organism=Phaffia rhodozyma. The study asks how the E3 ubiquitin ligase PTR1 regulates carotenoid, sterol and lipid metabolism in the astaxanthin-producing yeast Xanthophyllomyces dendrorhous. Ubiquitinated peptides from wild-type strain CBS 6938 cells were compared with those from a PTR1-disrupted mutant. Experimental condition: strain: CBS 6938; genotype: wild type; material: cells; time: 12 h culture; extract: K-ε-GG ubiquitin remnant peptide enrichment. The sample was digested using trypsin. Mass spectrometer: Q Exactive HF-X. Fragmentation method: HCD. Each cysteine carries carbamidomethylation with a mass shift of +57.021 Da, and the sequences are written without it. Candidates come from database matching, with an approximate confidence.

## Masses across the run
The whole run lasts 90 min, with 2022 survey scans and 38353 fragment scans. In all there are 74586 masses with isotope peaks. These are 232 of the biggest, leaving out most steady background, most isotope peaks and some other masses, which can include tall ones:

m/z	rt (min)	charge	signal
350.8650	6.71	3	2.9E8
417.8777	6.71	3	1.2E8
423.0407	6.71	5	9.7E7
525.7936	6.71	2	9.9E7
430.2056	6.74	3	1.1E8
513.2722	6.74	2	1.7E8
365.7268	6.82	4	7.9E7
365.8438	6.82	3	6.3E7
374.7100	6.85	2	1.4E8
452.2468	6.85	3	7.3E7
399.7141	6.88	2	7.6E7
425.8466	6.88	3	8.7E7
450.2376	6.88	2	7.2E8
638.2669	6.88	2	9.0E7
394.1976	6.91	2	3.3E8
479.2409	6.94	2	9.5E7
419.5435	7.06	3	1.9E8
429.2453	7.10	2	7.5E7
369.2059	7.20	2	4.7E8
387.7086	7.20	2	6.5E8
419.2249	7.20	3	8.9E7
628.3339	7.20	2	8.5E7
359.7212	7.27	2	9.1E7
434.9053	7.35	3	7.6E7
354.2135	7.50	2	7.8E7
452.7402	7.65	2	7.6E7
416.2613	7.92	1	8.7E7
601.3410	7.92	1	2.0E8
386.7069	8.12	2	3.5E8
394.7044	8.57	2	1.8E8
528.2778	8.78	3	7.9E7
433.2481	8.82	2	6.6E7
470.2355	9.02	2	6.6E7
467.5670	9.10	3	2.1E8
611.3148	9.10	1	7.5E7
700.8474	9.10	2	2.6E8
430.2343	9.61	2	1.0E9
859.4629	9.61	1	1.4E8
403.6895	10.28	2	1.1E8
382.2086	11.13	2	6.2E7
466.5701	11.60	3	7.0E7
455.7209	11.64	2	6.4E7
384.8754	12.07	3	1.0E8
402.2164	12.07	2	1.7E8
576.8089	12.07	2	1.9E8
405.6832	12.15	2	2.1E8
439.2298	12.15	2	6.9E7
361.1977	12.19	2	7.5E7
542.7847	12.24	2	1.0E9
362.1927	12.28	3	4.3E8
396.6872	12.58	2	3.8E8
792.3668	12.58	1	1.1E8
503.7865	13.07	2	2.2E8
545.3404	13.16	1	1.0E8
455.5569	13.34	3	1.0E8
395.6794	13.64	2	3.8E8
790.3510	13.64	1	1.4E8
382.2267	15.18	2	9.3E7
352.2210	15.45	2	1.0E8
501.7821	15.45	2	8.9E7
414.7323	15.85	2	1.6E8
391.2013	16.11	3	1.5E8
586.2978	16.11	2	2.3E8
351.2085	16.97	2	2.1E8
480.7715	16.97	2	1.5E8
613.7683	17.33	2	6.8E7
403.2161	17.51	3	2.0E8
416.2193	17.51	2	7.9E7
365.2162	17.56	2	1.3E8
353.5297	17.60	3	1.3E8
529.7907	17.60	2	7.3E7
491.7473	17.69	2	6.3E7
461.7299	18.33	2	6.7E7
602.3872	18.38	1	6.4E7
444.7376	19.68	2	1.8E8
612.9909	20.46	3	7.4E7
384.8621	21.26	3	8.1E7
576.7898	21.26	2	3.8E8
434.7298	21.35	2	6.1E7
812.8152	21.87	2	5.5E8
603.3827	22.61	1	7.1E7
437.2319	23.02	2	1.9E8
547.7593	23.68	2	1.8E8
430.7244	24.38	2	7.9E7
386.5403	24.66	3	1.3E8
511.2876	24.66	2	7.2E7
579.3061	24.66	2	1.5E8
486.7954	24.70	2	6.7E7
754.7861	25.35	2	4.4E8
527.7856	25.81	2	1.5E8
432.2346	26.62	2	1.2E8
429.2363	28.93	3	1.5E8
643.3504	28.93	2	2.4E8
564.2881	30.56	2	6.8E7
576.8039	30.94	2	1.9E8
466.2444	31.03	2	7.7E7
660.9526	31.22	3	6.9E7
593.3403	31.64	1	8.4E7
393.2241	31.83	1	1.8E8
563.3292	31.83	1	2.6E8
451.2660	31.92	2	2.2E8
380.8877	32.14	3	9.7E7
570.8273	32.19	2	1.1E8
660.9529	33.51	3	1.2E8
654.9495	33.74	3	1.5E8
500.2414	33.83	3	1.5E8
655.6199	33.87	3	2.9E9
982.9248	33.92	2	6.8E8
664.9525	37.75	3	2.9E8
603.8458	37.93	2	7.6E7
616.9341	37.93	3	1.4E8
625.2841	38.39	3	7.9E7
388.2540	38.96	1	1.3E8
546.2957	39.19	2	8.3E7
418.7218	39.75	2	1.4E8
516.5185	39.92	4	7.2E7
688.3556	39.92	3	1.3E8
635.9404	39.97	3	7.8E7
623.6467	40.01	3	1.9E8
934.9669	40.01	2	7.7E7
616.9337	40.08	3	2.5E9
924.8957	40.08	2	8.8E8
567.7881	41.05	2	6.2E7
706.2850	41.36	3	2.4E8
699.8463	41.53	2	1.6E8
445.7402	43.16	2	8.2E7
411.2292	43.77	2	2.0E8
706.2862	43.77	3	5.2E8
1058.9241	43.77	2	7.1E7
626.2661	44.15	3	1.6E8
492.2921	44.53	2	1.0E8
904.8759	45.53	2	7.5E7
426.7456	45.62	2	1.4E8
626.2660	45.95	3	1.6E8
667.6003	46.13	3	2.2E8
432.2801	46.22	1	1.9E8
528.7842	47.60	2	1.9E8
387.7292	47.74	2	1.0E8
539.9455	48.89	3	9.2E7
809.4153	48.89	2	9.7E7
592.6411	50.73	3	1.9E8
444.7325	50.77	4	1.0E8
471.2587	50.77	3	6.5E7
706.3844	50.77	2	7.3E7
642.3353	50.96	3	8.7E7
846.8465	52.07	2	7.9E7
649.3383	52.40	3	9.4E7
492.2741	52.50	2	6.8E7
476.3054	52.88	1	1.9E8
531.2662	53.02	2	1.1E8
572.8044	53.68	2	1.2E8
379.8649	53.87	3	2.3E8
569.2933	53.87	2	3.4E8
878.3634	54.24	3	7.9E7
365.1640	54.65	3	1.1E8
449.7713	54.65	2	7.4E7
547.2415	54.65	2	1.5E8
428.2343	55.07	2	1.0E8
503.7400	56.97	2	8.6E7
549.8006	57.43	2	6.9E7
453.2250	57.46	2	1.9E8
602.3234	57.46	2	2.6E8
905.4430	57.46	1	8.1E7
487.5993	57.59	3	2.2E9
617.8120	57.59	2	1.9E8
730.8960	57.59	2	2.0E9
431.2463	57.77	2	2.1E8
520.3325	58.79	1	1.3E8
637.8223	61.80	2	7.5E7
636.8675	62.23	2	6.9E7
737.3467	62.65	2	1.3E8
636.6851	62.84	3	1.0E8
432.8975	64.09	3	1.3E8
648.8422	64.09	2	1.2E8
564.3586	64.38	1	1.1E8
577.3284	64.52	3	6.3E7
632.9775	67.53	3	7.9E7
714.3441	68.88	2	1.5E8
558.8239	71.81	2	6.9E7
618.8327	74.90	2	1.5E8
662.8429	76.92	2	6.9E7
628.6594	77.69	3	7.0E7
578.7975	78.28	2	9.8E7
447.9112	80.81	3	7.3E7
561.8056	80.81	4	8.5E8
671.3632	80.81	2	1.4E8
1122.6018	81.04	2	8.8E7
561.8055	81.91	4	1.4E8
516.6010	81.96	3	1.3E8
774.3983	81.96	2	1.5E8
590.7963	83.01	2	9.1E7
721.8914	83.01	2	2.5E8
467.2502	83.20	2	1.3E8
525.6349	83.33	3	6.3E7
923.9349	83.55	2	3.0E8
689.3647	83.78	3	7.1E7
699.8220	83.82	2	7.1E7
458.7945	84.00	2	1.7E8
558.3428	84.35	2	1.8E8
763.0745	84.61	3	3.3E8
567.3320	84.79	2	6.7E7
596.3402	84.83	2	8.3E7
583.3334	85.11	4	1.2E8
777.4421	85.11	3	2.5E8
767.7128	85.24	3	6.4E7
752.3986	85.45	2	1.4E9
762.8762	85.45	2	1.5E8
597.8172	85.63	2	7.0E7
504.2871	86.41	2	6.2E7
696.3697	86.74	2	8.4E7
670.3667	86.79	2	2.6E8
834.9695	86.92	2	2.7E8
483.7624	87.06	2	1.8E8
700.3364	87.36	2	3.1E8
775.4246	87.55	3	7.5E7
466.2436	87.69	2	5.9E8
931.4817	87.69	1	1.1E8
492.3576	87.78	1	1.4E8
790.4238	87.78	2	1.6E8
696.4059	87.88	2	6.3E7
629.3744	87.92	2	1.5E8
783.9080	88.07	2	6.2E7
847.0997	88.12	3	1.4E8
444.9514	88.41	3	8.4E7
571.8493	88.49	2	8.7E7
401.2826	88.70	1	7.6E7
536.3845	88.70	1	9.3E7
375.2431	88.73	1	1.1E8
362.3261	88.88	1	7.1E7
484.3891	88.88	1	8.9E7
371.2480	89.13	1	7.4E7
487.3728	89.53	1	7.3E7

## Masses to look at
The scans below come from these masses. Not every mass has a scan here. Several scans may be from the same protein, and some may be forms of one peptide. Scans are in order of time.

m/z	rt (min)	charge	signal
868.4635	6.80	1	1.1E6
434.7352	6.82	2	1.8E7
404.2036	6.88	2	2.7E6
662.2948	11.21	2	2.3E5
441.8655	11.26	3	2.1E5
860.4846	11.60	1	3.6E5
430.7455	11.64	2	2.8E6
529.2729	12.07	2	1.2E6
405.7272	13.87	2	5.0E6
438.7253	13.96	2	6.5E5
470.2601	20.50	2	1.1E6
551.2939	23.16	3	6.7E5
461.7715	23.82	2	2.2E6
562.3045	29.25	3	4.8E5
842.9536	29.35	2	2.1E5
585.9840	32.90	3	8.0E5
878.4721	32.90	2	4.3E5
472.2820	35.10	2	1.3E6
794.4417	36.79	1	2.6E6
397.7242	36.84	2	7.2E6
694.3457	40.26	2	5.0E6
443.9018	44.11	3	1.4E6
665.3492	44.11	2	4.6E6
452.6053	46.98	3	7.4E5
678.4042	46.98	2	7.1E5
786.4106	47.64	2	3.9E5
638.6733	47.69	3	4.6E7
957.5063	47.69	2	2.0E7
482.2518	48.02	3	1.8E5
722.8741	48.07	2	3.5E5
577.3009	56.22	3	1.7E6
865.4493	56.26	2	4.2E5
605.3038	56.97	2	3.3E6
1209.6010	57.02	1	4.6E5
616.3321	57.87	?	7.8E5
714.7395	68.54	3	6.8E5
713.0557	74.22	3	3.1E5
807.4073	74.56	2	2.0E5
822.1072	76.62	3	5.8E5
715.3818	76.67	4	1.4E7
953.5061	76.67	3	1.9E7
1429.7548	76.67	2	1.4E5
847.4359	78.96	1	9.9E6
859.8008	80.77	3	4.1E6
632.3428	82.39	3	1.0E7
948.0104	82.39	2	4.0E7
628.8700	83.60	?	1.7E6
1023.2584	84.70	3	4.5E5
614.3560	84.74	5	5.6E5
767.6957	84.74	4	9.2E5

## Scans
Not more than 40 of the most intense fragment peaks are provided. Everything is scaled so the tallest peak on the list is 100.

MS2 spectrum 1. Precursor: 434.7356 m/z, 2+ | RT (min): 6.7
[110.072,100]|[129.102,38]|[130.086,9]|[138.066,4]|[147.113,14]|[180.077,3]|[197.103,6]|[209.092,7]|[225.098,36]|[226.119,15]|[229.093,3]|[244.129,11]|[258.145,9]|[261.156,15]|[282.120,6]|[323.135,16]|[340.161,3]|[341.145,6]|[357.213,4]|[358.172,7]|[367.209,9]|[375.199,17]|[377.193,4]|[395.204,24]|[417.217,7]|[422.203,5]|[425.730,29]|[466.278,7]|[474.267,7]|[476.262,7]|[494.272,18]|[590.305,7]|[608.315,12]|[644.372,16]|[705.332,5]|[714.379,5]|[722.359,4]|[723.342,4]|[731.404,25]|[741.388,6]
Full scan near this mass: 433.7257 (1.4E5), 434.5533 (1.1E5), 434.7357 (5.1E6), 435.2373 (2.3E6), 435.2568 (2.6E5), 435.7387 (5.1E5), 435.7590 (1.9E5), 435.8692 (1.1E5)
Assigned peaks: y1 (147.113) | y2 (261.156) | y3 (375.199) | y4 (474.267) | y6 (644.372) | y7 (731.404) | b2 (225.098) | b3 (282.120) | b4 (395.204) | b5 (494.272) | b6 (608.315) | b7 (722.359) | y1-H2O (129.102) | y1-NH3 (130.086) | y2-NH3 (244.129) | y3-NH3 (358.172) | y7-NH3 (714.379) | b4-H2O (377.193) | b5-H2O (476.262) | b6-H2O (590.305) | b7-NH3 (705.332) | a2 (197.103) | a4 (367.209) | a5 (466.278) | prec-H2O^2+ (425.730) | NN internal (229.093) | SGL internal (258.145) | SGLV internal (357.213) | Imm-H (110.072)
Possible sequences:
#1 HSGLVNNK - 0.99

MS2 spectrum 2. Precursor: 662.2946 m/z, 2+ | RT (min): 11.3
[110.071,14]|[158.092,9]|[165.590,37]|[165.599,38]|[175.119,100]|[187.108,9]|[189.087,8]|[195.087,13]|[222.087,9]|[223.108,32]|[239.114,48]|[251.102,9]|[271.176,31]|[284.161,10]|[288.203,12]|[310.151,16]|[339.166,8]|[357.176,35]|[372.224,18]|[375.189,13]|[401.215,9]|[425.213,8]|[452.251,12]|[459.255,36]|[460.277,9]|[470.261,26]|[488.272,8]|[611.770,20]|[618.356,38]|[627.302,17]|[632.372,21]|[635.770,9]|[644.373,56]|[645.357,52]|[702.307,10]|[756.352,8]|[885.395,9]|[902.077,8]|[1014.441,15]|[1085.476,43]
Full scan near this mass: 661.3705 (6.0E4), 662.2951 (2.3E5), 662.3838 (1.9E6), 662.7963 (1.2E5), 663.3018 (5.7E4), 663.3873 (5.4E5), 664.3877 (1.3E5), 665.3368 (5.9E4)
Assigned peaks: y1 (175.119) | y3 (401.215) | y6 (756.352) | y7 (885.395) | y8 (1014.441) | y9 (1085.476) | y10^2+ (611.770) | b2 (239.114) | b3 (310.151) | y1-NH3 (158.092) | Imm-H (110.071)
Possible sequences:
#1 THAEEEPEPER - 0.99

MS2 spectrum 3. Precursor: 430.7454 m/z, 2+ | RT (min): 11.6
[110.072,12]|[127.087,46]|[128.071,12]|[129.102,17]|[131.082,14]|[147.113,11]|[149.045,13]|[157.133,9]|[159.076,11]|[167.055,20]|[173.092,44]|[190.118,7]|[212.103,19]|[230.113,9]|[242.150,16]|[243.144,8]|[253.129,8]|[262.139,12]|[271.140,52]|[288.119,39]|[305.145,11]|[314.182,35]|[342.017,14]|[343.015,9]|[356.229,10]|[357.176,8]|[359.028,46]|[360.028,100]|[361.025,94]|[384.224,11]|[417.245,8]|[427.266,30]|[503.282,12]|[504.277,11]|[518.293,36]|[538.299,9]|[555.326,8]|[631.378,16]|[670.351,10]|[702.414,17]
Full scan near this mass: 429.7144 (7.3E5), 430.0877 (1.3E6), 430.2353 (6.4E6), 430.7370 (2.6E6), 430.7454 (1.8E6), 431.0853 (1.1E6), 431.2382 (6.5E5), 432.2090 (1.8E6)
Assigned peaks: y1 (147.113) | y4 (417.245) | y5 (518.293) | y6 (631.378) | y7 (702.414) | b2 (159.076) | b3 (230.113) | y1-H2O (129.102) | b3-H2O (212.103) | a2 (131.082)
Possible sequences:
#1 ASAITAAQK - 0.99

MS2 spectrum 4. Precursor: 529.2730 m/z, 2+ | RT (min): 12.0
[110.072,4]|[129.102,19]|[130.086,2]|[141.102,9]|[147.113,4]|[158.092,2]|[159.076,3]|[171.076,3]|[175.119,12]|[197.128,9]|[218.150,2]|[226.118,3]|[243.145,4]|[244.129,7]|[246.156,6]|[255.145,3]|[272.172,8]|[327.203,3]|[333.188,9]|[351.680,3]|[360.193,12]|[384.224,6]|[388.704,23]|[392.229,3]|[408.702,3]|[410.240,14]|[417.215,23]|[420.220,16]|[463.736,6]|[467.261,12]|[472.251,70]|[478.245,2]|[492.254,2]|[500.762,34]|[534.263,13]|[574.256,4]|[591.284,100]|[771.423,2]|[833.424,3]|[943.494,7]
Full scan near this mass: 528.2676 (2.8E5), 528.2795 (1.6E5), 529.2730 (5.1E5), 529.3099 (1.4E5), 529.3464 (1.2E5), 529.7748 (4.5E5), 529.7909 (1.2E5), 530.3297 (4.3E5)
Assigned peaks: y1 (175.119) | y2 (246.156) | y3 (333.188) | y4 (420.220) | y5 (534.263) | y6 (591.284) | y7 (833.424) | y7^2+ (417.215) | b3 (467.261) | y1-NH3 (158.092) | y6-NH3 (574.256) | y7-NH3^2+ (408.702) | a2 (197.128) | SA internal (159.076)
Possible sequences:
#1 [Gln->pyro-Glu]-QIK[GG]GNSSAR - 0.99

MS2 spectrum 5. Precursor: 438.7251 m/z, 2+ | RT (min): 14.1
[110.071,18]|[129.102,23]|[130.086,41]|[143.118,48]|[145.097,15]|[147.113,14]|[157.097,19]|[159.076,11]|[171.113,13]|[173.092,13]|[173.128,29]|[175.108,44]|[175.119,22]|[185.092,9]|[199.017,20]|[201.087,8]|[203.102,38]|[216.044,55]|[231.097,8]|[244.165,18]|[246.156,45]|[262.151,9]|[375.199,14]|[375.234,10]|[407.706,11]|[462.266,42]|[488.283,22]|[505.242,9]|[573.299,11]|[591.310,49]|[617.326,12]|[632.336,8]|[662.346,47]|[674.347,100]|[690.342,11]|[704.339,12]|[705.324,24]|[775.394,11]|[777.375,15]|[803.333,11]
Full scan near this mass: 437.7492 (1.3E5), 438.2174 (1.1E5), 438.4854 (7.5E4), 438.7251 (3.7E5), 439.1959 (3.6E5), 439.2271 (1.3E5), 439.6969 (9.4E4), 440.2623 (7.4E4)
Assigned peaks: y1 (175.119) | y2 (246.156) | y3 (375.199) | y4 (488.283) | y5 (617.326) | y6 (674.347) | y7 (775.394) | b2 (203.102) | b2-H2O (185.092) | a2 (175.108)
Possible sequences:
#1 TTGELEAR - 0.98

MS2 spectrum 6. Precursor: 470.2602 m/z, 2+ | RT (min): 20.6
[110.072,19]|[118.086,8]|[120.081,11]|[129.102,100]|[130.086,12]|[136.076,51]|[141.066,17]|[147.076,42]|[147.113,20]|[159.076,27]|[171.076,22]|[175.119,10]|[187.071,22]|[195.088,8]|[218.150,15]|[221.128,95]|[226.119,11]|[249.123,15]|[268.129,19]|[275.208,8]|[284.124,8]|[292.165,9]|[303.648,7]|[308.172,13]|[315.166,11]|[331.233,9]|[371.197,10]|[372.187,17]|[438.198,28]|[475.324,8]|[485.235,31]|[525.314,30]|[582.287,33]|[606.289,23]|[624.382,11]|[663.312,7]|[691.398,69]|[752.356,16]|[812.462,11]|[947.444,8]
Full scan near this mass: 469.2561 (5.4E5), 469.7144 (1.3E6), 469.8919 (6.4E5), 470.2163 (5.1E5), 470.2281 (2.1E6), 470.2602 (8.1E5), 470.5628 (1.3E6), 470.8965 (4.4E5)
Assigned peaks: y1 (147.113) | y2 (275.208) | y4 (475.324) | y6 (691.398) | b2 (249.123) | y1-H2O (129.102) | y1-NH3 (130.086) | a2 (221.128) | Imm-F (120.081)
Possible sequences:
#1 TFSESLKK - 0.98

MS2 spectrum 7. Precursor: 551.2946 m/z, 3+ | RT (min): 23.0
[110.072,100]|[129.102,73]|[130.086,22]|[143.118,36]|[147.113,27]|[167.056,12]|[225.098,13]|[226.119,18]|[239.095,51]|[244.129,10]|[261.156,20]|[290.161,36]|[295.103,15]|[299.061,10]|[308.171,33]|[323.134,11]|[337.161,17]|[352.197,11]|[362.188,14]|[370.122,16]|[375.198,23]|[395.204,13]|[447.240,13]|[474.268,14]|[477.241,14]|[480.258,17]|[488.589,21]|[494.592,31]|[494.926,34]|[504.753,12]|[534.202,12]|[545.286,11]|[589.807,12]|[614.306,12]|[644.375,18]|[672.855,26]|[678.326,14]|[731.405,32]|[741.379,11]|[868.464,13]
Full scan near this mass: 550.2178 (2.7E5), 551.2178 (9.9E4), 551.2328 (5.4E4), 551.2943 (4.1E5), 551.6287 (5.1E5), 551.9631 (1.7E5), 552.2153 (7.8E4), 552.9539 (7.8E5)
Against scan 1, the neutral mass is about 783.41 Da heavier. The peaks in common include that scan's y1, y2, y3, y4, y6 and y7.
Assigned peaks: y1 (147.113) | y2 (261.156) | y3 (375.198) | y4 (474.268) | y6 (644.375) | y7 (731.405) | y8 (868.464) | y11^2+ (672.855) | y12^2+ (741.379) | y12^3+ (494.592) | b3 (308.171) | b4 (395.204) | b8^2+ (504.753) | b10^2+ (589.807) | y1-H2O (129.102) | y1-NH3 (130.086) | y2-NH3 (244.129) | b3-H2O (290.161) | a2 (143.118) | prec-H2O^3+ (545.286) | HS internal (225.098) | HSFK[GG] internal (614.306) | Imm-H (110.072) | y12^3+ iso1 (494.926)
Possible sequences:
#1 GLHSFK[GG]HSGLVNNK - 0.99

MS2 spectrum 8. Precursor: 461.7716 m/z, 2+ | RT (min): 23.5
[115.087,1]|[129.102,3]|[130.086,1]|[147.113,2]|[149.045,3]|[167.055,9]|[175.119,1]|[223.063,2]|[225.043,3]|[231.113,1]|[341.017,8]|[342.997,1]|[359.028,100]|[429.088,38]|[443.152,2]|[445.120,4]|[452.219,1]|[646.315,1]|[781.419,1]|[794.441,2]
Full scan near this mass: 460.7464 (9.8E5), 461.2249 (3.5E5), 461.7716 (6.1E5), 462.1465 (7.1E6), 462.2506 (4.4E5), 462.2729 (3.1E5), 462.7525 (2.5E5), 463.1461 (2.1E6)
Assigned peaks: y1 (147.113) | y7 (794.441) | y1-H2O (129.102) | y1-NH3 (130.086)
Possible sequences:
#1 KSNSFLVK - 0.90

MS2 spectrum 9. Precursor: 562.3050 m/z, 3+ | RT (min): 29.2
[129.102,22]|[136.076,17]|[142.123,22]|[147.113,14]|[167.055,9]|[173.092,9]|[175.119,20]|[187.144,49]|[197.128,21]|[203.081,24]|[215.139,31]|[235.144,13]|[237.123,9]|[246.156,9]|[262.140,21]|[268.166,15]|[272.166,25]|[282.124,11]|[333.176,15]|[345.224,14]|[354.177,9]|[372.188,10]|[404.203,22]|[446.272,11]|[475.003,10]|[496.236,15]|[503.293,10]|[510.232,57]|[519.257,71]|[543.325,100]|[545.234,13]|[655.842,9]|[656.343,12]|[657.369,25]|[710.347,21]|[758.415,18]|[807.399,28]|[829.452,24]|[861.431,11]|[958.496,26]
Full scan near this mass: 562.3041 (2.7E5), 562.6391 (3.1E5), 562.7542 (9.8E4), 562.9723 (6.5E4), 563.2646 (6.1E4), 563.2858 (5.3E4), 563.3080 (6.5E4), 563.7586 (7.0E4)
Assigned peaks: y1 (175.119) | y3 (345.224) | y4 (446.272) | y5 (543.325) | y5^2+ (272.166) | y6 (657.369) | y7 (758.415) | y8 (829.452) | y9 (958.496) | b2 (215.139) | y11-H2O^2+ (655.842) | b2-H2O (197.128) | b3-H2O (268.166) | a2 (187.144) | TA internal (173.092) | K[GG]E-H2O internal (354.177) | K[GG]E internal (372.188) | y11-H2O^2+ iso1 (656.343)
Possible sequences:
#1 ITAAQK[GG]EATNPTAVR - 0.99

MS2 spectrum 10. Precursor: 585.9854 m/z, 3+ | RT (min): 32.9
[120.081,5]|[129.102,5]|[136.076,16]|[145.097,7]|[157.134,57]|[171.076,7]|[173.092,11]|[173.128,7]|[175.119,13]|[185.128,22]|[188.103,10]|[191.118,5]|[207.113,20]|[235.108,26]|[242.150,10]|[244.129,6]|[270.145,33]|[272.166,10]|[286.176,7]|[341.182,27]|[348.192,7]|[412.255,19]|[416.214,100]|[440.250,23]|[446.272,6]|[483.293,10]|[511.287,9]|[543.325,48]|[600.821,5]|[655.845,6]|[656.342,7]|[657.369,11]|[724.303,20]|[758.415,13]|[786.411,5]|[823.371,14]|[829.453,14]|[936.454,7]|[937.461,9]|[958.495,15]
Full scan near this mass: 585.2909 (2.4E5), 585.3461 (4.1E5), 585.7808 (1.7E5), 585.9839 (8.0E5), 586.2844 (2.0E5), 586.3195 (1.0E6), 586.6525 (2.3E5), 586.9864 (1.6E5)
Relative to scan 9, this peptide measures about 71.04 Da heavier. Shared peaks include that scan's y1, y4, y5, y5^2+, y6, y7, y8 and y9. Moved by the same mass: that scan's b2 to 286.176 (b3 here).
Assigned peaks: y1 (175.119) | y4 (446.272) | y5 (543.325) | y5^2+ (272.166) | y6 (657.369) | y7 (758.415) | y8 (829.453) | y9 (958.495) | y10^2+ (600.821) | y14^2+ (786.411) | b2 (185.128) | b3 (286.176) | b12^2+ (655.845) | y11-NH3^2+ (656.342) | a2 (157.134) | TAA internal (244.129) | PTA internal (270.145)
Possible sequences:
#1 AITAAQK[GG]EATNPTAVR - 0.99

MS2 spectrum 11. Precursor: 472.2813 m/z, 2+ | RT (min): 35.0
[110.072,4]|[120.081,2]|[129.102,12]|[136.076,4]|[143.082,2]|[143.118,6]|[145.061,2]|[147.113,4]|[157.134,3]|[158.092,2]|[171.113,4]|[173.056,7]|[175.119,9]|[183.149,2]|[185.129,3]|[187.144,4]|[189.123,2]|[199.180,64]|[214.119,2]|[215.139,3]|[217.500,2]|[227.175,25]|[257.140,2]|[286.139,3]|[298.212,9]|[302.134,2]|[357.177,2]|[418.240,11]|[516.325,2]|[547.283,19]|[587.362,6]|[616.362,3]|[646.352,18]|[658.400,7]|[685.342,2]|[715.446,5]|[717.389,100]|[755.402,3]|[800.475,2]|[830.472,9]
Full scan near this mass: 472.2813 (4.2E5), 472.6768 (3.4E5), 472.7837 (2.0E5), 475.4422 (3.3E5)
Assigned peaks: y1 (175.119) | y4 (418.240) | y5 (547.283) | y6 (646.352) | y7 (717.389) | y8 (830.472) | b2 (227.175) | b3 (298.212) | y1-NH3 (158.092) | a2 (199.180) | AA internal (143.082) | AV-CO internal (143.118) | IA-CO internal (157.134) | AV internal (171.113) | IA internal (185.129) | ETA internal (302.134)
Possible sequences:
#1 IIAVETAAR - 0.99

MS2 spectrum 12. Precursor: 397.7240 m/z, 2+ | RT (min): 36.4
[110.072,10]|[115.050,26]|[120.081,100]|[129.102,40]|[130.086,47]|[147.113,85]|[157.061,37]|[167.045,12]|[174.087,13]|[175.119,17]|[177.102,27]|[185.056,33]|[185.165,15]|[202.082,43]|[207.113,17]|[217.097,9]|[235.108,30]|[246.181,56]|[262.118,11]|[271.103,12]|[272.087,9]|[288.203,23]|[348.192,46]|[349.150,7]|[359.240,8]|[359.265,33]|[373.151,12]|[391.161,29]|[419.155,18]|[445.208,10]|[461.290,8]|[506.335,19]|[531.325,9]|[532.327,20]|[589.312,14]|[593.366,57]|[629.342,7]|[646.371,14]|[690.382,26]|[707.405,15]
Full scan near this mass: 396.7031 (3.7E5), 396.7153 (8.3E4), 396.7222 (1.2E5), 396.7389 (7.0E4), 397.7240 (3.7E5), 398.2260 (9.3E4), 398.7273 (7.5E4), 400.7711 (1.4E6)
Assigned peaks: y1 (147.113) | y2 (246.181) | y3 (359.265) | y4 (506.335) | y5 (593.366) | y6 (707.405) | b2 (202.082) | y1-H2O (129.102) | y1-NH3 (130.086) | y6-NH3 (690.382) | b2-NH3 (185.056) | b3-H2O (271.103) | b3-NH3 (272.087) | b4-NH3 (419.155) | a2 (174.087) | SF-CO internal (207.113) | SF-H2O internal (217.097) | SF internal (235.108) | SFL internal (348.192) | NSF internal (349.150) | Imm-F (120.081)
Possible sequences:
#1 SNSFLVK - 0.99

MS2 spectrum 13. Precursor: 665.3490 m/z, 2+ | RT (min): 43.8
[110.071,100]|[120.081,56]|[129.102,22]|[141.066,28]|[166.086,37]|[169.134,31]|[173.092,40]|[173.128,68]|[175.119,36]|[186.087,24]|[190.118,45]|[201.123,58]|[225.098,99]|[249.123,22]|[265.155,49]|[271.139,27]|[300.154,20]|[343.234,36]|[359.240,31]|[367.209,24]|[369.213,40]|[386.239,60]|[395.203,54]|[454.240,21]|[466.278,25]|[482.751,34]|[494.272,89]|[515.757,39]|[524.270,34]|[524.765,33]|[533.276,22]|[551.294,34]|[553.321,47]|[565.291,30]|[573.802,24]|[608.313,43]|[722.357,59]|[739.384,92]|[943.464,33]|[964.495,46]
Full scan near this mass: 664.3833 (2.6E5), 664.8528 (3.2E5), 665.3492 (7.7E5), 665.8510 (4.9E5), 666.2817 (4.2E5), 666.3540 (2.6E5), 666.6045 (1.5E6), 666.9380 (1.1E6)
Relative to scan 1, the neutral mass is about 461.23 Da heavier. The peaks in common include scan 1's b2, b4, b5, b6 and b7.
Assigned peaks: y1 (166.086) | y2 (265.155) | b2 (225.098) | b4 (395.203) | b5 (494.272) | b6 (608.313) | b7 (722.357) | b8 (964.495) | b8^2+ (482.751) | b9^2+ (533.276) | b9-H2O^2+ (524.270) | b9-NH3^2+ (524.765) | b10-H2O^2+ (573.802) | a4 (367.209) | a5 (466.278) | TV-CO internal (173.128) | TV internal (201.123) | Imm-H (110.071) | Imm-F (120.081)
Possible sequences:
#1 HSGLVNNK[GG]TVF - 0.99

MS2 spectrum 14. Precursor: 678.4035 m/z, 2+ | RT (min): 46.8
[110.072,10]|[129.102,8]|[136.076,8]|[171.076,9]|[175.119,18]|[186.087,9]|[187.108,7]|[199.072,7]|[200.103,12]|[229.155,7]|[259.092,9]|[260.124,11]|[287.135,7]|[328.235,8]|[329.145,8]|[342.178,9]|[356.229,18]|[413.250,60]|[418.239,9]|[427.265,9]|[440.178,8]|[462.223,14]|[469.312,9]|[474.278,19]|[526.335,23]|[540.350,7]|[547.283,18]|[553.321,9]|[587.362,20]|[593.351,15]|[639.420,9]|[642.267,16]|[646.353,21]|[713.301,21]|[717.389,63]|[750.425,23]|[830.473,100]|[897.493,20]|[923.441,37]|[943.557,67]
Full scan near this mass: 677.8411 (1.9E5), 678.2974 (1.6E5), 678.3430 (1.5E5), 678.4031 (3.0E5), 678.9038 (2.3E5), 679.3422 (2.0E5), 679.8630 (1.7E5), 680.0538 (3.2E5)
Against scan 11, the neutral mass is about 412.24 Da heavier. The peaks in common include scan 11's y1, y4, y5, y6, y7 and y8. Moved by the same mass: scan 11's b2 to 639.420 (b5 here).
Assigned peaks: y1 (175.119) | y4 (418.239) | y5 (547.283) | y6 (646.353) | y7 (717.389) | y8 (830.473) | y9 (943.557) | y10^2+ (593.351) | b3 (413.250) | b4 (526.335) | b5 (639.420) | K[GG]I-CO internal (328.235) | K[GG]I internal (356.229) | AK[GG]I internal (427.265) | K[GG]II internal (469.312) | AK[GG]II internal (540.350)
Possible sequences:
#1 VAK[GG]IIAVETAAR - 0.99

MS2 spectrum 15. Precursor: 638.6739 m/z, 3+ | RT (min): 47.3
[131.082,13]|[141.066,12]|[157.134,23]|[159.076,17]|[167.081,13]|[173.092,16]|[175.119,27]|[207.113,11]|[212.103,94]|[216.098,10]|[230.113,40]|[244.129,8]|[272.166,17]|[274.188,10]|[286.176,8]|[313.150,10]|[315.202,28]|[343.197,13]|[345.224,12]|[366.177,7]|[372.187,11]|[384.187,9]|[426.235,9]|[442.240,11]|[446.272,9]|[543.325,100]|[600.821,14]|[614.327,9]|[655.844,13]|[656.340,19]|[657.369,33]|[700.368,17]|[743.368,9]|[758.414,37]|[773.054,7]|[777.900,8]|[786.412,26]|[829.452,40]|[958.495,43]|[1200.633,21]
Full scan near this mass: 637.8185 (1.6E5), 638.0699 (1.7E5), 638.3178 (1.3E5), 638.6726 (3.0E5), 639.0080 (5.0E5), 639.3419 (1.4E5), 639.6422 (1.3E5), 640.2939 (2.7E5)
Relative to scan 10, this peptide measures about 158.07 Da heavier. Shared peaks include that scan's y5, y5^2+, y6, y7, y8, y9, y10^2+ and y14^2+. Shifted by that mass: that scan's b2 to 343.197 (b4 here).
Assigned peaks: y1 (175.119) | y2 (274.188) | y3 (345.224) | y4 (446.272) | y5 (543.325) | y5^2+ (272.166) | y6 (657.369) | y7 (758.414) | y8 (829.452) | y9 (958.495) | y10 (1200.633) | y10^2+ (600.821) | y12^2+ (700.368) | y14^2+ (786.412) | b2 (159.076) | b3 (230.113) | b4 (343.197) | y11-H2O^2+ (655.844) | y11-NH3^2+ (656.340) | y14-NH3^2+ (777.900) | b2-H2O (141.066) | b3-H2O (212.103) | b5-H2O (426.235) | a2 (131.082) | a4 (315.202) | TA internal (173.092) | TN internal (216.098) | TAA internal (244.129) | AIT internal (286.176) | TNP internal (313.150) | K[GG]E internal (372.187) | ATNP internal (384.187) | AQK[GG] internal (442.240)
Possible sequences:
#1 ASAITAAQK[GG]EATNPTAVR - 0.99

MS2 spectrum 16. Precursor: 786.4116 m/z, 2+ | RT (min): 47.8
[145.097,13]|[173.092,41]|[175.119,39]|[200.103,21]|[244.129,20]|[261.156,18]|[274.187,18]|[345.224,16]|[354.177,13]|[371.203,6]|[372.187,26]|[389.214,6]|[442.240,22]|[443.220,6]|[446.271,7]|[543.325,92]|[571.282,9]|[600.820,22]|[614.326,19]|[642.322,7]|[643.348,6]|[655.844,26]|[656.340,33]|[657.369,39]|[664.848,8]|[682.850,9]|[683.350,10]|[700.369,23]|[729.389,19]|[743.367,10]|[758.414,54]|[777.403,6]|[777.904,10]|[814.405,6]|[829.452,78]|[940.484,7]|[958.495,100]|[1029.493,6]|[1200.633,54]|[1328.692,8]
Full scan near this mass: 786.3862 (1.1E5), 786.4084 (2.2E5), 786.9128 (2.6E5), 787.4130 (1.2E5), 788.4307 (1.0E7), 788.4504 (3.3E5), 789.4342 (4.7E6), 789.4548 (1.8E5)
Compared with scan 9, this peptide measures about 113.08 Da lighter. Recurring here: that scan's y1, y3, y4, y5, y6, y7, y8 and y9.
Assigned peaks: y1 (175.119) | y2 (274.187) | y3 (345.224) | y4 (446.271) | y5 (543.325) | y6 (657.369) | y7 (758.414) | y8 (829.452) | y9 (958.495) | y10 (1200.633) | y10^2+ (600.820) | y11 (1328.692) | y11^2+ (664.848) | y12^2+ (700.369) | b2 (173.092) | b3 (244.129) | b4 (372.187) | b5 (614.326) | b6 (743.367) | b7 (814.405) | b9 (1029.493) | y9-H2O (940.484) | y11-H2O^2+ (655.844) | y11-NH3^2+ (656.340) | b4-H2O (354.177) | a2 (145.097) | prec-H2O^2+ (777.403) | prec-NH3^2+ (777.904) | AQ internal (200.103) | QK[GG] internal (371.203) | AQK[GG] internal (442.240) | AQK[GG]E internal (571.282)
Possible sequences:
#1 TAAQK[GG]EATNPTAVR - 0.99

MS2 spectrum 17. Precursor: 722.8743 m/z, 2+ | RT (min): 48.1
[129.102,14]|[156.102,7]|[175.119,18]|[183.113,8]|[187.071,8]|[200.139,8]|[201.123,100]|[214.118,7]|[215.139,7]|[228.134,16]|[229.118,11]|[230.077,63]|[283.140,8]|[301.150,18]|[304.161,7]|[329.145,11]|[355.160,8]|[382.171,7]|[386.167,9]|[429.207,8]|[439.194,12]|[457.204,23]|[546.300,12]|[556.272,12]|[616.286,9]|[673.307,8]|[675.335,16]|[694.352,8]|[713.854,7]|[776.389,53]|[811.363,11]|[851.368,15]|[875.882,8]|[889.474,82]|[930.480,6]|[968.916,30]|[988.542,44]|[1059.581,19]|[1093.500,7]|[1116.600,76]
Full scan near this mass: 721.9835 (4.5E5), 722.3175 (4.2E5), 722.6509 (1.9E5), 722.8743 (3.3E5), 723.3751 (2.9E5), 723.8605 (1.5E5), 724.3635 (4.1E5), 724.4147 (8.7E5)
Assigned peaks: y1 (175.119) | y2 (304.161) | y3 (546.300) | y4 (675.335) | y5 (776.389) | y6 (889.474) | y7 (988.542) | y8 (1059.581) | y9 (1116.600) | b3 (230.077) | b4 (329.145) | b5 (386.167) | b6 (457.204) | b7 (556.272) | b6-H2O (439.194) | a4 (301.150) | a6 (429.207) | GGV internal (214.118) | LT internal (215.139) | VGA internal (228.134)
Possible sequences:
#1 DGGVGAVLTEK[GG]ER - 0.99

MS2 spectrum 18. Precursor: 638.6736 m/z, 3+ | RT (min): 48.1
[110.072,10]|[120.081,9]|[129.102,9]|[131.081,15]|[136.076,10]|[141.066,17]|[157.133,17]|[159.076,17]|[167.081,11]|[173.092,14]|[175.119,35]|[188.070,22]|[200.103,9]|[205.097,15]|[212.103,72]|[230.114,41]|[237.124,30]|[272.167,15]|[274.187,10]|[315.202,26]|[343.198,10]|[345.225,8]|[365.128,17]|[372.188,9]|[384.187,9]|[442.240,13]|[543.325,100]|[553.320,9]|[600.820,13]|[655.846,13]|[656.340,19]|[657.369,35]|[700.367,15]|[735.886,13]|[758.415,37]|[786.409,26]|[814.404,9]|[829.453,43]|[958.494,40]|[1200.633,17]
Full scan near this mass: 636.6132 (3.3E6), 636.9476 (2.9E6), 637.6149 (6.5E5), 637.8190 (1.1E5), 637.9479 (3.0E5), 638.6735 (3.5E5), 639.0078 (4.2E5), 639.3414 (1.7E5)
Same precursor as scan 15. Shared peaks include scan 15's y6, y7, y8, y9, y10, y10^2+, y12^2+ and y14^2+.
Assigned peaks: y1 (175.119) | y2 (274.187) | y3 (345.225) | y5 (543.325) | y5^2+ (272.167) | y6 (657.369) | y7 (758.415) | y8 (829.453) | y9 (958.494) | y10 (1200.633) | y10^2+ (600.820) | y12^2+ (700.367) | y13^2+ (735.886) | y14^2+ (786.409) | b2 (159.076) | b3 (230.114) | b4 (343.198) | y11-H2O^2+ (655.846) | y11-NH3^2+ (656.340) | b2-H2O (141.066) | b3-H2O (212.103) | a2 (131.081) | a4 (315.202) | TA internal (173.092) | AQ internal (200.103) | K[GG]E internal (372.188) | ATNP internal (384.187) | AQK[GG] internal (442.240)
Possible sequences:
#1 ASAITAAQK[GG]EATNPTAVR - 0.99

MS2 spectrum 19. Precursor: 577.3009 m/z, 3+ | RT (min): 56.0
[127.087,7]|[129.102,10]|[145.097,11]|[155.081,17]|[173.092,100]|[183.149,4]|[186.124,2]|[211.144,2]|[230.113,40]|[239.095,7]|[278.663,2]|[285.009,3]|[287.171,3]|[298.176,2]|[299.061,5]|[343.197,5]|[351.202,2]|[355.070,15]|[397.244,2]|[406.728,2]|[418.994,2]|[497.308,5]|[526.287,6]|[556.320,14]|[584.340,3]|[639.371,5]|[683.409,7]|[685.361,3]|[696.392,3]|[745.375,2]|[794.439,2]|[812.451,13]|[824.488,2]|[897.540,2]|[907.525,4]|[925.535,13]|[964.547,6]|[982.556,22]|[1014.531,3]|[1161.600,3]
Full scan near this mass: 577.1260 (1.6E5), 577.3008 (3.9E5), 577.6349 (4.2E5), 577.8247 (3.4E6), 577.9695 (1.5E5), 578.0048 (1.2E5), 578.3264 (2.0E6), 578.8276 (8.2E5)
Assigned peaks: y5 (556.320) | y5^2+ (278.663) | y6 (685.361) | y8 (1014.531) | y9 (1161.600) | b2 (173.092) | b2-H2O (155.081) | a2 (145.097) | PI-CO internal (183.149) | PI internal (211.144)
Possible sequences:
#1 TAEGPIFSK[GG]EPGNLR - 0.90

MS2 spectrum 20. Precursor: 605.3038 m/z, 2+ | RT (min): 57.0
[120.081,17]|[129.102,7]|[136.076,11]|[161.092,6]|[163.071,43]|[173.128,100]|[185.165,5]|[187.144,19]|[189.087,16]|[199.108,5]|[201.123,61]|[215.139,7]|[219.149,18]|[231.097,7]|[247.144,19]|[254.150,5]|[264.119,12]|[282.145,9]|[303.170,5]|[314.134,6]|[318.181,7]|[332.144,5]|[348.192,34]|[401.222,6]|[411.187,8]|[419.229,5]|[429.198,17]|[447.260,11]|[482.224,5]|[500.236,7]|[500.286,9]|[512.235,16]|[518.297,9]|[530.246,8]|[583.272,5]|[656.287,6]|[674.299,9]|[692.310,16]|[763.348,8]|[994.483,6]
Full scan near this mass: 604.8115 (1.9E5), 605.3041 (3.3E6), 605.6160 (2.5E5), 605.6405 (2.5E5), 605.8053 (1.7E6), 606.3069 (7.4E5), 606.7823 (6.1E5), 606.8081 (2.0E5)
Assigned peaks: y2 (163.071) | y3 (264.119) | y7 (692.310) | y8 (763.348) | b2 (201.123) | b3 (348.192) | b4 (447.260) | b5 (518.297) | y7-H2O (674.299) | b5-H2O (500.286) | a2 (173.128) | TS-CO internal (161.092) | TS internal (189.087) | PT internal (199.108) | VF-CO internal (219.149) | TE internal (231.097) | VF internal (247.144) | TTE-H2O internal (314.134) | FVA internal (318.181) | TTE internal (332.144) | PTTE internal (429.198) | PTTET internal (530.246) | Imm-F (120.081)
Possible sequences:
#1 TVFVAPTTETSG - 0.99

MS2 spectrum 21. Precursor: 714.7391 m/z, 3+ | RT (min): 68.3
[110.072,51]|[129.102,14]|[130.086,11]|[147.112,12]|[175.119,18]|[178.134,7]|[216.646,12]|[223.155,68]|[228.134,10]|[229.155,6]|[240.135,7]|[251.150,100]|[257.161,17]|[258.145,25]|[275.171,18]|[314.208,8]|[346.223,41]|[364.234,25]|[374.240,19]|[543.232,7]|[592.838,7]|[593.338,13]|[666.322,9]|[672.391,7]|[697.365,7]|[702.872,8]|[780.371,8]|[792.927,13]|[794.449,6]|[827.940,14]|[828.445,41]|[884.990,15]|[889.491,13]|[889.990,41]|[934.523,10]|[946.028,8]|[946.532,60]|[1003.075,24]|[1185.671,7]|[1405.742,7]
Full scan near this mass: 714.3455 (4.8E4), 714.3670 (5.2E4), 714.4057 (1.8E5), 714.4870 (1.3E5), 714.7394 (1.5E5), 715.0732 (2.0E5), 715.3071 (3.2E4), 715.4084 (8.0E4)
Assigned peaks: y1 (147.112) | y2 (275.171) | y3 (374.240) | y16^2+ (889.491) | y17^2+ (946.028) | b2 (251.150) | b3 (364.234) | b10^2+ (592.838) | b15^2+ (827.940) | y1-H2O (129.102) | y1-NH3 (130.086) | y2-H2O (257.161) | y2-NH3 (258.145) | b3-H2O (346.223) | a2 (223.155) | VQ internal (228.134) | Imm-H (110.072) | b10^2+ iso1 (593.338) | b15^2+ iso1 (828.445) | y16^2+ iso1 (889.990) | y17^2+ iso1 (946.532)
Possible sequences:
#1 HLLPNRPVWAPSSQAIVQK selected as M+1 - 0.85

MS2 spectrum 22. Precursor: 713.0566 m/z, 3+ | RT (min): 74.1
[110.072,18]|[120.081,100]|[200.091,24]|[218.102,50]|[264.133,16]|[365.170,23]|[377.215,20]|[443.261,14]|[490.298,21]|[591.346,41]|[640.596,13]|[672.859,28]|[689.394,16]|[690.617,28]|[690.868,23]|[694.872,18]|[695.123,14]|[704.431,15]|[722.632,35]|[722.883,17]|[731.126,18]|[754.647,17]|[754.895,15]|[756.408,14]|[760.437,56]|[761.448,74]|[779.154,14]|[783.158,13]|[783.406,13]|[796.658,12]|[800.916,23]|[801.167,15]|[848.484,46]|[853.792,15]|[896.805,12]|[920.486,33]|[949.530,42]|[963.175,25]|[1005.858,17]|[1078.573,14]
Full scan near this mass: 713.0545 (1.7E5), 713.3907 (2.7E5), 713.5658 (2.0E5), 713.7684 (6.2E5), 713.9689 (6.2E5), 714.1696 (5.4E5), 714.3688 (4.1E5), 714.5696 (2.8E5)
Assigned peaks: y3 (377.215) | y4 (490.298) | y5 (591.346) | y6 (704.431) | y7 (761.448) | y8 (848.484) | y9 (949.530) | y10 (1078.573) | b3 (443.261) | b5 (689.394) | b6 (760.437) | Imm-F (120.081)
Possible sequences:
#1 K[GG]TVFVAPTTETSGLTLTTR - 0.99

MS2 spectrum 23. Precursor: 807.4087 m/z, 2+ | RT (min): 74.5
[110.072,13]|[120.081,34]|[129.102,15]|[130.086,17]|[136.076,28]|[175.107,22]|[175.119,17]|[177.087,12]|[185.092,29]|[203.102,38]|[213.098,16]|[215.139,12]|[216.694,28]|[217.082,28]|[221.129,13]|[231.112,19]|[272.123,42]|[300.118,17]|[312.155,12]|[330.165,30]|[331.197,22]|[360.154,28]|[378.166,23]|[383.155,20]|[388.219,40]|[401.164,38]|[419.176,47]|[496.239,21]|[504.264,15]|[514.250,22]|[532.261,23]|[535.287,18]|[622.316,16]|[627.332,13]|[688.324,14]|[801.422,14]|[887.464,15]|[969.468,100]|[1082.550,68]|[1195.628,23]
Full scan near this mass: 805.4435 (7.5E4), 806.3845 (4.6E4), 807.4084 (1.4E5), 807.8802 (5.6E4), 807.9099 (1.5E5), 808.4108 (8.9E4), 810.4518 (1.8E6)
Assigned peaks: y3 (331.197) | y4 (388.219) | y5 (535.287) | y6 (622.316) | y9 (969.468) | y10 (1082.550) | y11 (1195.628) | b2 (203.102) | b4 (419.176) | b5 (532.261) | y1-H2O (129.102) | y1-NH3 (130.086) | b2-H2O (185.092) | b3-H2O (272.123) | b4-H2O (401.164) | b5-H2O (514.250) | b6-H2O (627.332) | a2 (175.107) | a5 (504.264) | SE internal (217.082) | SEI-H2O internal (312.155) | SEI internal (330.165) | Imm-F (120.081) | Imm-Y (136.076)
Possible sequences:
#1 TTSEILYPSSFGPSK - 0.99

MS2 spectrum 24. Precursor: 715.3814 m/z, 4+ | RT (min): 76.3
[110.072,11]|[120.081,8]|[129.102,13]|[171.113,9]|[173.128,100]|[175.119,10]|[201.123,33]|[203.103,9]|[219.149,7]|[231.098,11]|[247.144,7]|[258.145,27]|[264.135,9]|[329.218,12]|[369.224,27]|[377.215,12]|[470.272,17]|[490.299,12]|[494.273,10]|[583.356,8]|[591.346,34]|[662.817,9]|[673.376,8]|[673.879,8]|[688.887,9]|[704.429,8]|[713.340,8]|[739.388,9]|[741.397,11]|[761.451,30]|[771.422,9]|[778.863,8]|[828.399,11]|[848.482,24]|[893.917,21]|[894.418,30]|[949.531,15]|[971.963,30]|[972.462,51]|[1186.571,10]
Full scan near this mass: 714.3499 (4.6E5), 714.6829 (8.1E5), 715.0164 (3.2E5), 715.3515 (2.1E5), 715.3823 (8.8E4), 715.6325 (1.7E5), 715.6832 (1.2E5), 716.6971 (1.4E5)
Against scan 22, the neutral mass is about 721.35 Da heavier. Shared peaks include that scan's y3, y4, y5, y6, y7, y8 and y9.
Assigned peaks: y1 (175.119) | y3 (377.215) | y4 (490.299) | y5 (591.346) | y6 (704.429) | y7 (761.451) | y8 (848.482) | y9 (949.531) | b5 (494.273) | b13^2+ (741.397) | Imm-H (110.072) | Imm-F (120.081)
Possible sequences:
#1 HSGLVNNK[GG]TVFVAPTTETSGLTLTTR - 0.90
Looks chimeric with: SIGVMVMTHGDNQGMITPPR/3 at m/z 714.35, with b2 (201.123) | b3 (258.145) | y3 (369.224) | y4 (470.272) | y5 (583.356) | y7 (771.422)

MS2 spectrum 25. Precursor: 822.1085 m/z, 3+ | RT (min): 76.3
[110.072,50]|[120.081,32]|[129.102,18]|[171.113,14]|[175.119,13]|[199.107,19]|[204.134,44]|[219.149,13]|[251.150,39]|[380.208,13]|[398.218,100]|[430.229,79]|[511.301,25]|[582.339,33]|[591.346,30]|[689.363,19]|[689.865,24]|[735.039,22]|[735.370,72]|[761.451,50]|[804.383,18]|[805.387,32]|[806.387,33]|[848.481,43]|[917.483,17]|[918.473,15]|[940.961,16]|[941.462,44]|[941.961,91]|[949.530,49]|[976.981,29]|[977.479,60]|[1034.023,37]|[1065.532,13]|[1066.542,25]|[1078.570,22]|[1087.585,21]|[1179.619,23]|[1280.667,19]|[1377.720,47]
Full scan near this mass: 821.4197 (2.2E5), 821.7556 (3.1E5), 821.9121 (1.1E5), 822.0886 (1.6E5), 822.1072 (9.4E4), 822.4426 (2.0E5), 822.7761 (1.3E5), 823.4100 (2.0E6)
Relative to scan 22, the neutral mass is about 327.16 Da heavier. The peaks in common include scan 22's y5, y7, y8, y9 and y10. Shifted by that mass: scan 22's b6 to 1087.585 (b9 here).
Assigned peaks: y1 (175.119) | y5 (591.346) | y7 (761.451) | y8 (848.481) | y9 (949.530) | y10 (1078.570) | y11 (1179.619) | y12 (1280.667) | y13 (1377.720) | y13^2+ (689.363) | b7 (917.483) | b9 (1087.585) | Imm-F (120.081) | y13^2+ iso1 (689.865)
Possible sequences:
#1 VNNK[GG]TVFVAPTTETSGLTLTTR - 0.90

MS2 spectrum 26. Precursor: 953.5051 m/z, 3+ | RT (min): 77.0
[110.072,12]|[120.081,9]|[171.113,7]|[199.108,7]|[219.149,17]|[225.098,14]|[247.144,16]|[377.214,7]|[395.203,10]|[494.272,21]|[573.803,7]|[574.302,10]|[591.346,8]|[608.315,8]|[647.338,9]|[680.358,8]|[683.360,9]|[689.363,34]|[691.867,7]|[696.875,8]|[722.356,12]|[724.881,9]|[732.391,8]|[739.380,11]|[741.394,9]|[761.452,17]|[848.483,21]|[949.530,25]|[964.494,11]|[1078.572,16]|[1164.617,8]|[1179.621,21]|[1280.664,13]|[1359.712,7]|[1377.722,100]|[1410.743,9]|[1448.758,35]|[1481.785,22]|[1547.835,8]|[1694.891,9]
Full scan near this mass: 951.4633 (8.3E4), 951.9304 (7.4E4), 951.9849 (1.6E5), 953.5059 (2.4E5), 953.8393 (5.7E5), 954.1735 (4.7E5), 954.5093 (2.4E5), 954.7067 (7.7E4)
The same neutral mass as scan 24, in a different charge state. Recurring here: that scan's b5, b13^2+, y3, y5, y7, y8 and y9.
Assigned peaks: y3 (377.214) | y5 (591.346) | y7 (761.452) | y8 (848.483) | y9 (949.530) | y10 (1078.572) | y11 (1179.621) | y12 (1280.664) | y13 (1377.722) | y13^2+ (689.363) | y14 (1448.758) | y14^2+ (724.881) | y15 (1547.835) | y16 (1694.891) | b2 (225.098) | b4 (395.203) | b5 (494.272) | b6 (608.315) | b7 (722.356) | b8 (964.494) | b10 (1164.617) | b12 (1410.743) | b13 (1481.785) | b13^2+ (741.394) | y13-H2O (1359.712) | y13-H2O^2+ (680.358) | b10-H2O^2+ (573.803) | b11-H2O^2+ (647.338) | b12-H2O^2+ (696.875) | b13-H2O^2+ (732.391) | GL internal (171.113) | PT internal (199.108) | VF-CO internal (219.149) | VF internal (247.144) | Imm-H (110.072) | Imm-F (120.081) | b10-H2O^2+ iso1 (574.302)
Possible sequences:
#1 HSGLVNNK[GG]TVFVAPTTETSGLTLTTR - 0.99

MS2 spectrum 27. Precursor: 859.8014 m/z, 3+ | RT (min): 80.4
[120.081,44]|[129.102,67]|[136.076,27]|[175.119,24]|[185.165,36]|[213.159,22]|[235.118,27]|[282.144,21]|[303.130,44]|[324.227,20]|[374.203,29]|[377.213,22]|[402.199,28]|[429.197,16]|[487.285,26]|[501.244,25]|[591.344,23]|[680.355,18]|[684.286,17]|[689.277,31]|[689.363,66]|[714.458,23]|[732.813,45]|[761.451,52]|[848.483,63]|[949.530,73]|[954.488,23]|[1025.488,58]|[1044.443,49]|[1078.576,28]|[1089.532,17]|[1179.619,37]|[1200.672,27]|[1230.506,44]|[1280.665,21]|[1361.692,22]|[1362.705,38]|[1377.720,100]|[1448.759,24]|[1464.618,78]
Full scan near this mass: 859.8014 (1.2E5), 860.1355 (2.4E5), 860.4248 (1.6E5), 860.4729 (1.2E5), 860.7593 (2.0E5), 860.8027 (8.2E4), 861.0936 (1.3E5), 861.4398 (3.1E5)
Against scan 25, this peptide measures about 113.08 Da heavier. Recurring here: that scan's y7, y8, y9, y10, y11, y12, y13 and y13^2+. Shifted by that mass: that scan's b9 to 1200.672 (b10 here).
Assigned peaks: y1 (175.119) | y3 (377.213) | y5 (591.344) | y7 (761.451) | y8 (848.483) | y9 (949.530) | y10 (1078.576) | y11 (1179.619) | y12 (1280.665) | y13 (1377.720) | y13^2+ (689.363) | y14 (1448.759) | b2 (213.159) | b10 (1200.672) | y13-H2O^2+ (680.355) | a2 (185.165) | PTTE internal (429.197) | Imm-F (120.081)
Possible sequences:
#1 LVNNK[GG]TVFVAPTTETSGLTLTTR - 0.99

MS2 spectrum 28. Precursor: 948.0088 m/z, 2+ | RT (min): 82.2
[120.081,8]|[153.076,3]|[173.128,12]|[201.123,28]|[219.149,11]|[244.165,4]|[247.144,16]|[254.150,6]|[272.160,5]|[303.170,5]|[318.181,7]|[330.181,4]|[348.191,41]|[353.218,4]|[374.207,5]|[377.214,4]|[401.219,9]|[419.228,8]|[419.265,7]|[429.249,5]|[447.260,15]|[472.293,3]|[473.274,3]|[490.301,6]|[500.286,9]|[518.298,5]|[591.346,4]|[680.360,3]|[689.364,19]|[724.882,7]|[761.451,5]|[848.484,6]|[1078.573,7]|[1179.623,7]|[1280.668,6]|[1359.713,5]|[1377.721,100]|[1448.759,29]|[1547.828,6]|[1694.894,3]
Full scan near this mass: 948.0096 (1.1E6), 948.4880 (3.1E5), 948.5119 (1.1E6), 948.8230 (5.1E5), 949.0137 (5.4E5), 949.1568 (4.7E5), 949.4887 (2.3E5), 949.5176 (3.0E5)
Compared with scan 20, the neutral mass is about 685.41 Da heavier. Shared peaks include scan 20's b2, b3, b4 and b5. Shifted by that mass: scan 20's y2 to 848.484 (y8 here), y7 to 1377.721 (y13 here), y8 to 1448.759 (y14 here).
Assigned peaks: y3 (377.214) | y4 (490.301) | y5 (591.346) | y7 (761.451) | y8 (848.484) | y10 (1078.573) | y11 (1179.623) | y12 (1280.668) | y13 (1377.721) | y13^2+ (689.364) | y14 (1448.759) | y14^2+ (724.882) | y15 (1547.828) | y16 (1694.894) | b2 (201.123) | b3 (348.191) | b4 (447.260) | b5 (518.298) | y4-H2O (472.293) | y4-NH3 (473.274) | y13-H2O (1359.713) | y13-H2O^2+ (680.360) | b3-H2O (330.181) | b4-H2O (429.249) | b5-H2O (500.286) | a2 (173.128) | a4 (419.265) | VF-CO internal (219.149) | VF internal (247.144) | GLT-H2O internal (254.150) | GLT internal (272.160) | FVA internal (318.181) | Imm-F (120.081)
Possible sequences:
#1 TVFVAPTTETSGLTLTTR - 0.99

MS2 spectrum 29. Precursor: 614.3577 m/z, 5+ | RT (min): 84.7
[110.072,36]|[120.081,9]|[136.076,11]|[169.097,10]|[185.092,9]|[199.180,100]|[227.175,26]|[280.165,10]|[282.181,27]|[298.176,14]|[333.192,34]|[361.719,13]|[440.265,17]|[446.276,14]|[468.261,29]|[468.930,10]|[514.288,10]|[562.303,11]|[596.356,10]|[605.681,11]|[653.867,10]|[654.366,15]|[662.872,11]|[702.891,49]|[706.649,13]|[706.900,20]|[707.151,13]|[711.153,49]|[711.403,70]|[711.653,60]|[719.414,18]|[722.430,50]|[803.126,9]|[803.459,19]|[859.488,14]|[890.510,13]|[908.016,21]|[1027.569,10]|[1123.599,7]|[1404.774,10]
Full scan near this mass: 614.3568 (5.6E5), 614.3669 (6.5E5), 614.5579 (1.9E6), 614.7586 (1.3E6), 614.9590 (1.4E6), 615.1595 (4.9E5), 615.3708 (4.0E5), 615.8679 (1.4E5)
Assigned peaks: y6 (722.430) | y6^2+ (361.719) | y7 (859.488) | y9 (1123.599) | y9^2+ (562.303) | y11^2+ (654.366) | y12 (1404.774) | y12^2+ (702.891) | y12^3+ (468.930) | y16^2+ (908.016) | y16^3+ (605.681) | y21^3+ (803.126) | b2 (227.175) | b13^2+ (719.414) | a2 (199.180) | PA internal (169.097) | PS internal (185.092) | IPS-H2O internal (280.165) | LPA internal (282.181) | IPS internal (298.176) | Imm-H (110.072) | Imm-Y (136.076) | y21^3+ iso1 (803.459)
Possible sequences:
#1 LIPSLHTLIQHPSLLPAIYTHPHVITR - 0.90

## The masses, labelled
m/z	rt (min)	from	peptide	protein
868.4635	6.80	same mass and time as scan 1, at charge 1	HSGLVNNK	60S ribosomal protein L28 (A0A0F7SGH5)
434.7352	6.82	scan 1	HSGLVNNK	60S ribosomal protein L28 (A0A0F7SGH5)
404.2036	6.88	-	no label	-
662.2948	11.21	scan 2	THAEEEPEPER	CAF120 (A0A0F7SVV3)
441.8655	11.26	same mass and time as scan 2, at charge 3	THAEEEPEPER	CAF120 (A0A0F7SVV3)
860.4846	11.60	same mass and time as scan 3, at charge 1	ASAITAAQK	60S ribosomal protein L28 (A0A0F7SGH5)
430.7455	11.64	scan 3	ASAITAAQK	60S ribosomal protein L28 (A0A0F7SGH5)
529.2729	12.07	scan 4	[Gln->pyro-Glu]-QIK[GG]GNSSAR	60S ribosomal protein L28 (A0A0F7SGH5)
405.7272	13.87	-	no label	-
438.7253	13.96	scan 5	TTGELEAR	Filamentous baseplate protein Ligatin, contains PUA domain (A0A0F7SGV7)
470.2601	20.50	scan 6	TFSESLKK	Filamentous baseplate protein Ligatin, contains PUA domain (A0A0F7SGV7)
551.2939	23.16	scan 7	GLHSFK[GG]HSGLVNNK	60S ribosomal protein L28 (A0A0F7SGH5)
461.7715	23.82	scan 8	KSNSFLVK	60S ribosomal protein L28 (A0A0F7SGH5)
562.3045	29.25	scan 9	ITAAQK[GG]EATNPTAVR	60S ribosomal protein L28 (A0A0F7SGH5)
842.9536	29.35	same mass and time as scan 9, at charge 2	ITAAQK[GG]EATNPTAVR	60S ribosomal protein L28 (A0A0F7SGH5)
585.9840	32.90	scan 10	AITAAQK[GG]EATNPTAVR	60S ribosomal protein L28 (A0A0F7SGH5)
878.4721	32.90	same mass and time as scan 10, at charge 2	AITAAQK[GG]EATNPTAVR	60S ribosomal protein L28 (A0A0F7SGH5)
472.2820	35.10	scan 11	IIAVETAAR	60S ribosomal protein L28 (A0A0F7SGH5)
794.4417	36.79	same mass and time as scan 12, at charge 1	SNSFLVK	60S ribosomal protein L28 (A0A0F7SGH5)
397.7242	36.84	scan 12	SNSFLVK	60S ribosomal protein L28 (A0A0F7SGH5)
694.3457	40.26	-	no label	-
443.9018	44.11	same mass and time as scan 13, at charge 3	HSGLVNNK[GG]TVF	60S ribosomal protein L28 (A0A0F7SGH5)
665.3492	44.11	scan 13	HSGLVNNK[GG]TVF	60S ribosomal protein L28 (A0A0F7SGH5)
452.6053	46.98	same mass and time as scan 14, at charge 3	VAK[GG]IIAVETAAR	60S ribosomal protein L28 (A0A0F7SGH5)
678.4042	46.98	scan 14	VAK[GG]IIAVETAAR	60S ribosomal protein L28 (A0A0F7SGH5)
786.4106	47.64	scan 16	TAAQK[GG]EATNPTAVR	60S ribosomal protein L28 (A0A0F7SGH5)
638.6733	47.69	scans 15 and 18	ASAITAAQK[GG]EATNPTAVR	60S ribosomal protein L28 (A0A0F7SGH5)
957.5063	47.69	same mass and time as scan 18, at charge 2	ASAITAAQK[GG]EATNPTAVR	60S ribosomal protein L28 (A0A0F7SGH5)
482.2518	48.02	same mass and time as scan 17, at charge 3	DGGVGAVLTEK[GG]ER	CAF120 (A0A0F7SVV3)
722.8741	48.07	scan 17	DGGVGAVLTEK[GG]ER	CAF120 (A0A0F7SVV3)
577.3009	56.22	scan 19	TAEGPIFSK[GG]EPGNLR	60S ribosomal protein L28 (A0A0F7SGH5)
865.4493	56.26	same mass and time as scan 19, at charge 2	TAEGPIFSK[GG]EPGNLR	60S ribosomal protein L28 (A0A0F7SGH5)
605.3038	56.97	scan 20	TVFVAPTTETSG	60S ribosomal protein L28 (A0A0F7SGH5)
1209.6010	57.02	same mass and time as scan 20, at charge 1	TVFVAPTTETSG	60S ribosomal protein L28 (A0A0F7SGH5)
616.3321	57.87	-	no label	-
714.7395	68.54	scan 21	HLLPNRPVWAPSSQAIVQK selected as M+1	Filamentous baseplate protein Ligatin, contains PUA domain (A0A0F7SGV7)
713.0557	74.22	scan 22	K[GG]TVFVAPTTETSGLTLTTR	60S ribosomal protein L28 (A0A0F7SGH5)
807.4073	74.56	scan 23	TTSEILYPSSFGPSK	CAF120 (A0A0F7SVV3)
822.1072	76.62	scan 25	VNNK[GG]TVFVAPTTETSGLTLTTR	60S ribosomal protein L28 (A0A0F7SGH5)
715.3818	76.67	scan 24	HSGLVNNK[GG]TVFVAPTTETSGLTLTTR	60S ribosomal protein L28 (A0A0F7SGH5)
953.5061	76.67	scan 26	HSGLVNNK[GG]TVFVAPTTETSGLTLTTR	60S ribosomal protein L28 (A0A0F7SGH5)
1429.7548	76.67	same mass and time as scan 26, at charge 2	HSGLVNNK[GG]TVFVAPTTETSGLTLTTR	60S ribosomal protein L28 (A0A0F7SGH5)
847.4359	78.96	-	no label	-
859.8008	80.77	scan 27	LVNNK[GG]TVFVAPTTETSGLTLTTR	60S ribosomal protein L28 (A0A0F7SGH5)
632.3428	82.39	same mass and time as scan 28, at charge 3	TVFVAPTTETSGLTLTTR	60S ribosomal protein L28 (A0A0F7SGH5)
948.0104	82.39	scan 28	TVFVAPTTETSGLTLTTR	60S ribosomal protein L28 (A0A0F7SGH5)
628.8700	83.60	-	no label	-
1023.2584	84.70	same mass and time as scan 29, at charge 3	LIPSLHTLIQHPSLLPAIYTHPHVITR	Filamentous baseplate protein Ligatin, contains PUA domain (A0A0F7SGV7)
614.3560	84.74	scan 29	LIPSLHTLIQHPSLLPAIYTHPHVITR	Filamentous baseplate protein Ligatin, contains PUA domain (A0A0F7SGV7)
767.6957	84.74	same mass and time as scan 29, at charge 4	LIPSLHTLIQHPSLLPAIYTHPHVITR	Filamentous baseplate protein Ligatin, contains PUA domain (A0A0F7SGV7)

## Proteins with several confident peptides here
- Scans 1, 3, 4, 7, 8, 9, 10, 11, 12, 13, 14, 15, 16, 18, 19, 20, 22, 24, 25, 26, 27 and 28: 20 peptides of 60S ribosomal protein L28 (A0A0F7SGH5, Phaffia rhodozyma). These scans cover residues 12-19, 21-67, 84-92, 94-105 and 119-136 of its 152 residues.
- Scans 2, 17 and 23: 3 peptides of CAF120 (A0A0F7SVV3, Phaffia rhodozyma). These scans cover residues 1112-1137 and 1403-1415 of its 1657 residues.
- Scans 5, 6, 21 and 29: 4 peptides of Filamentous baseplate protein Ligatin, contains PUA domain (A0A0F7SGV7, Phaffia rhodozyma). These scans cover residues 351-377, 549-567, 615-622 and 781-788 of its 840 residues.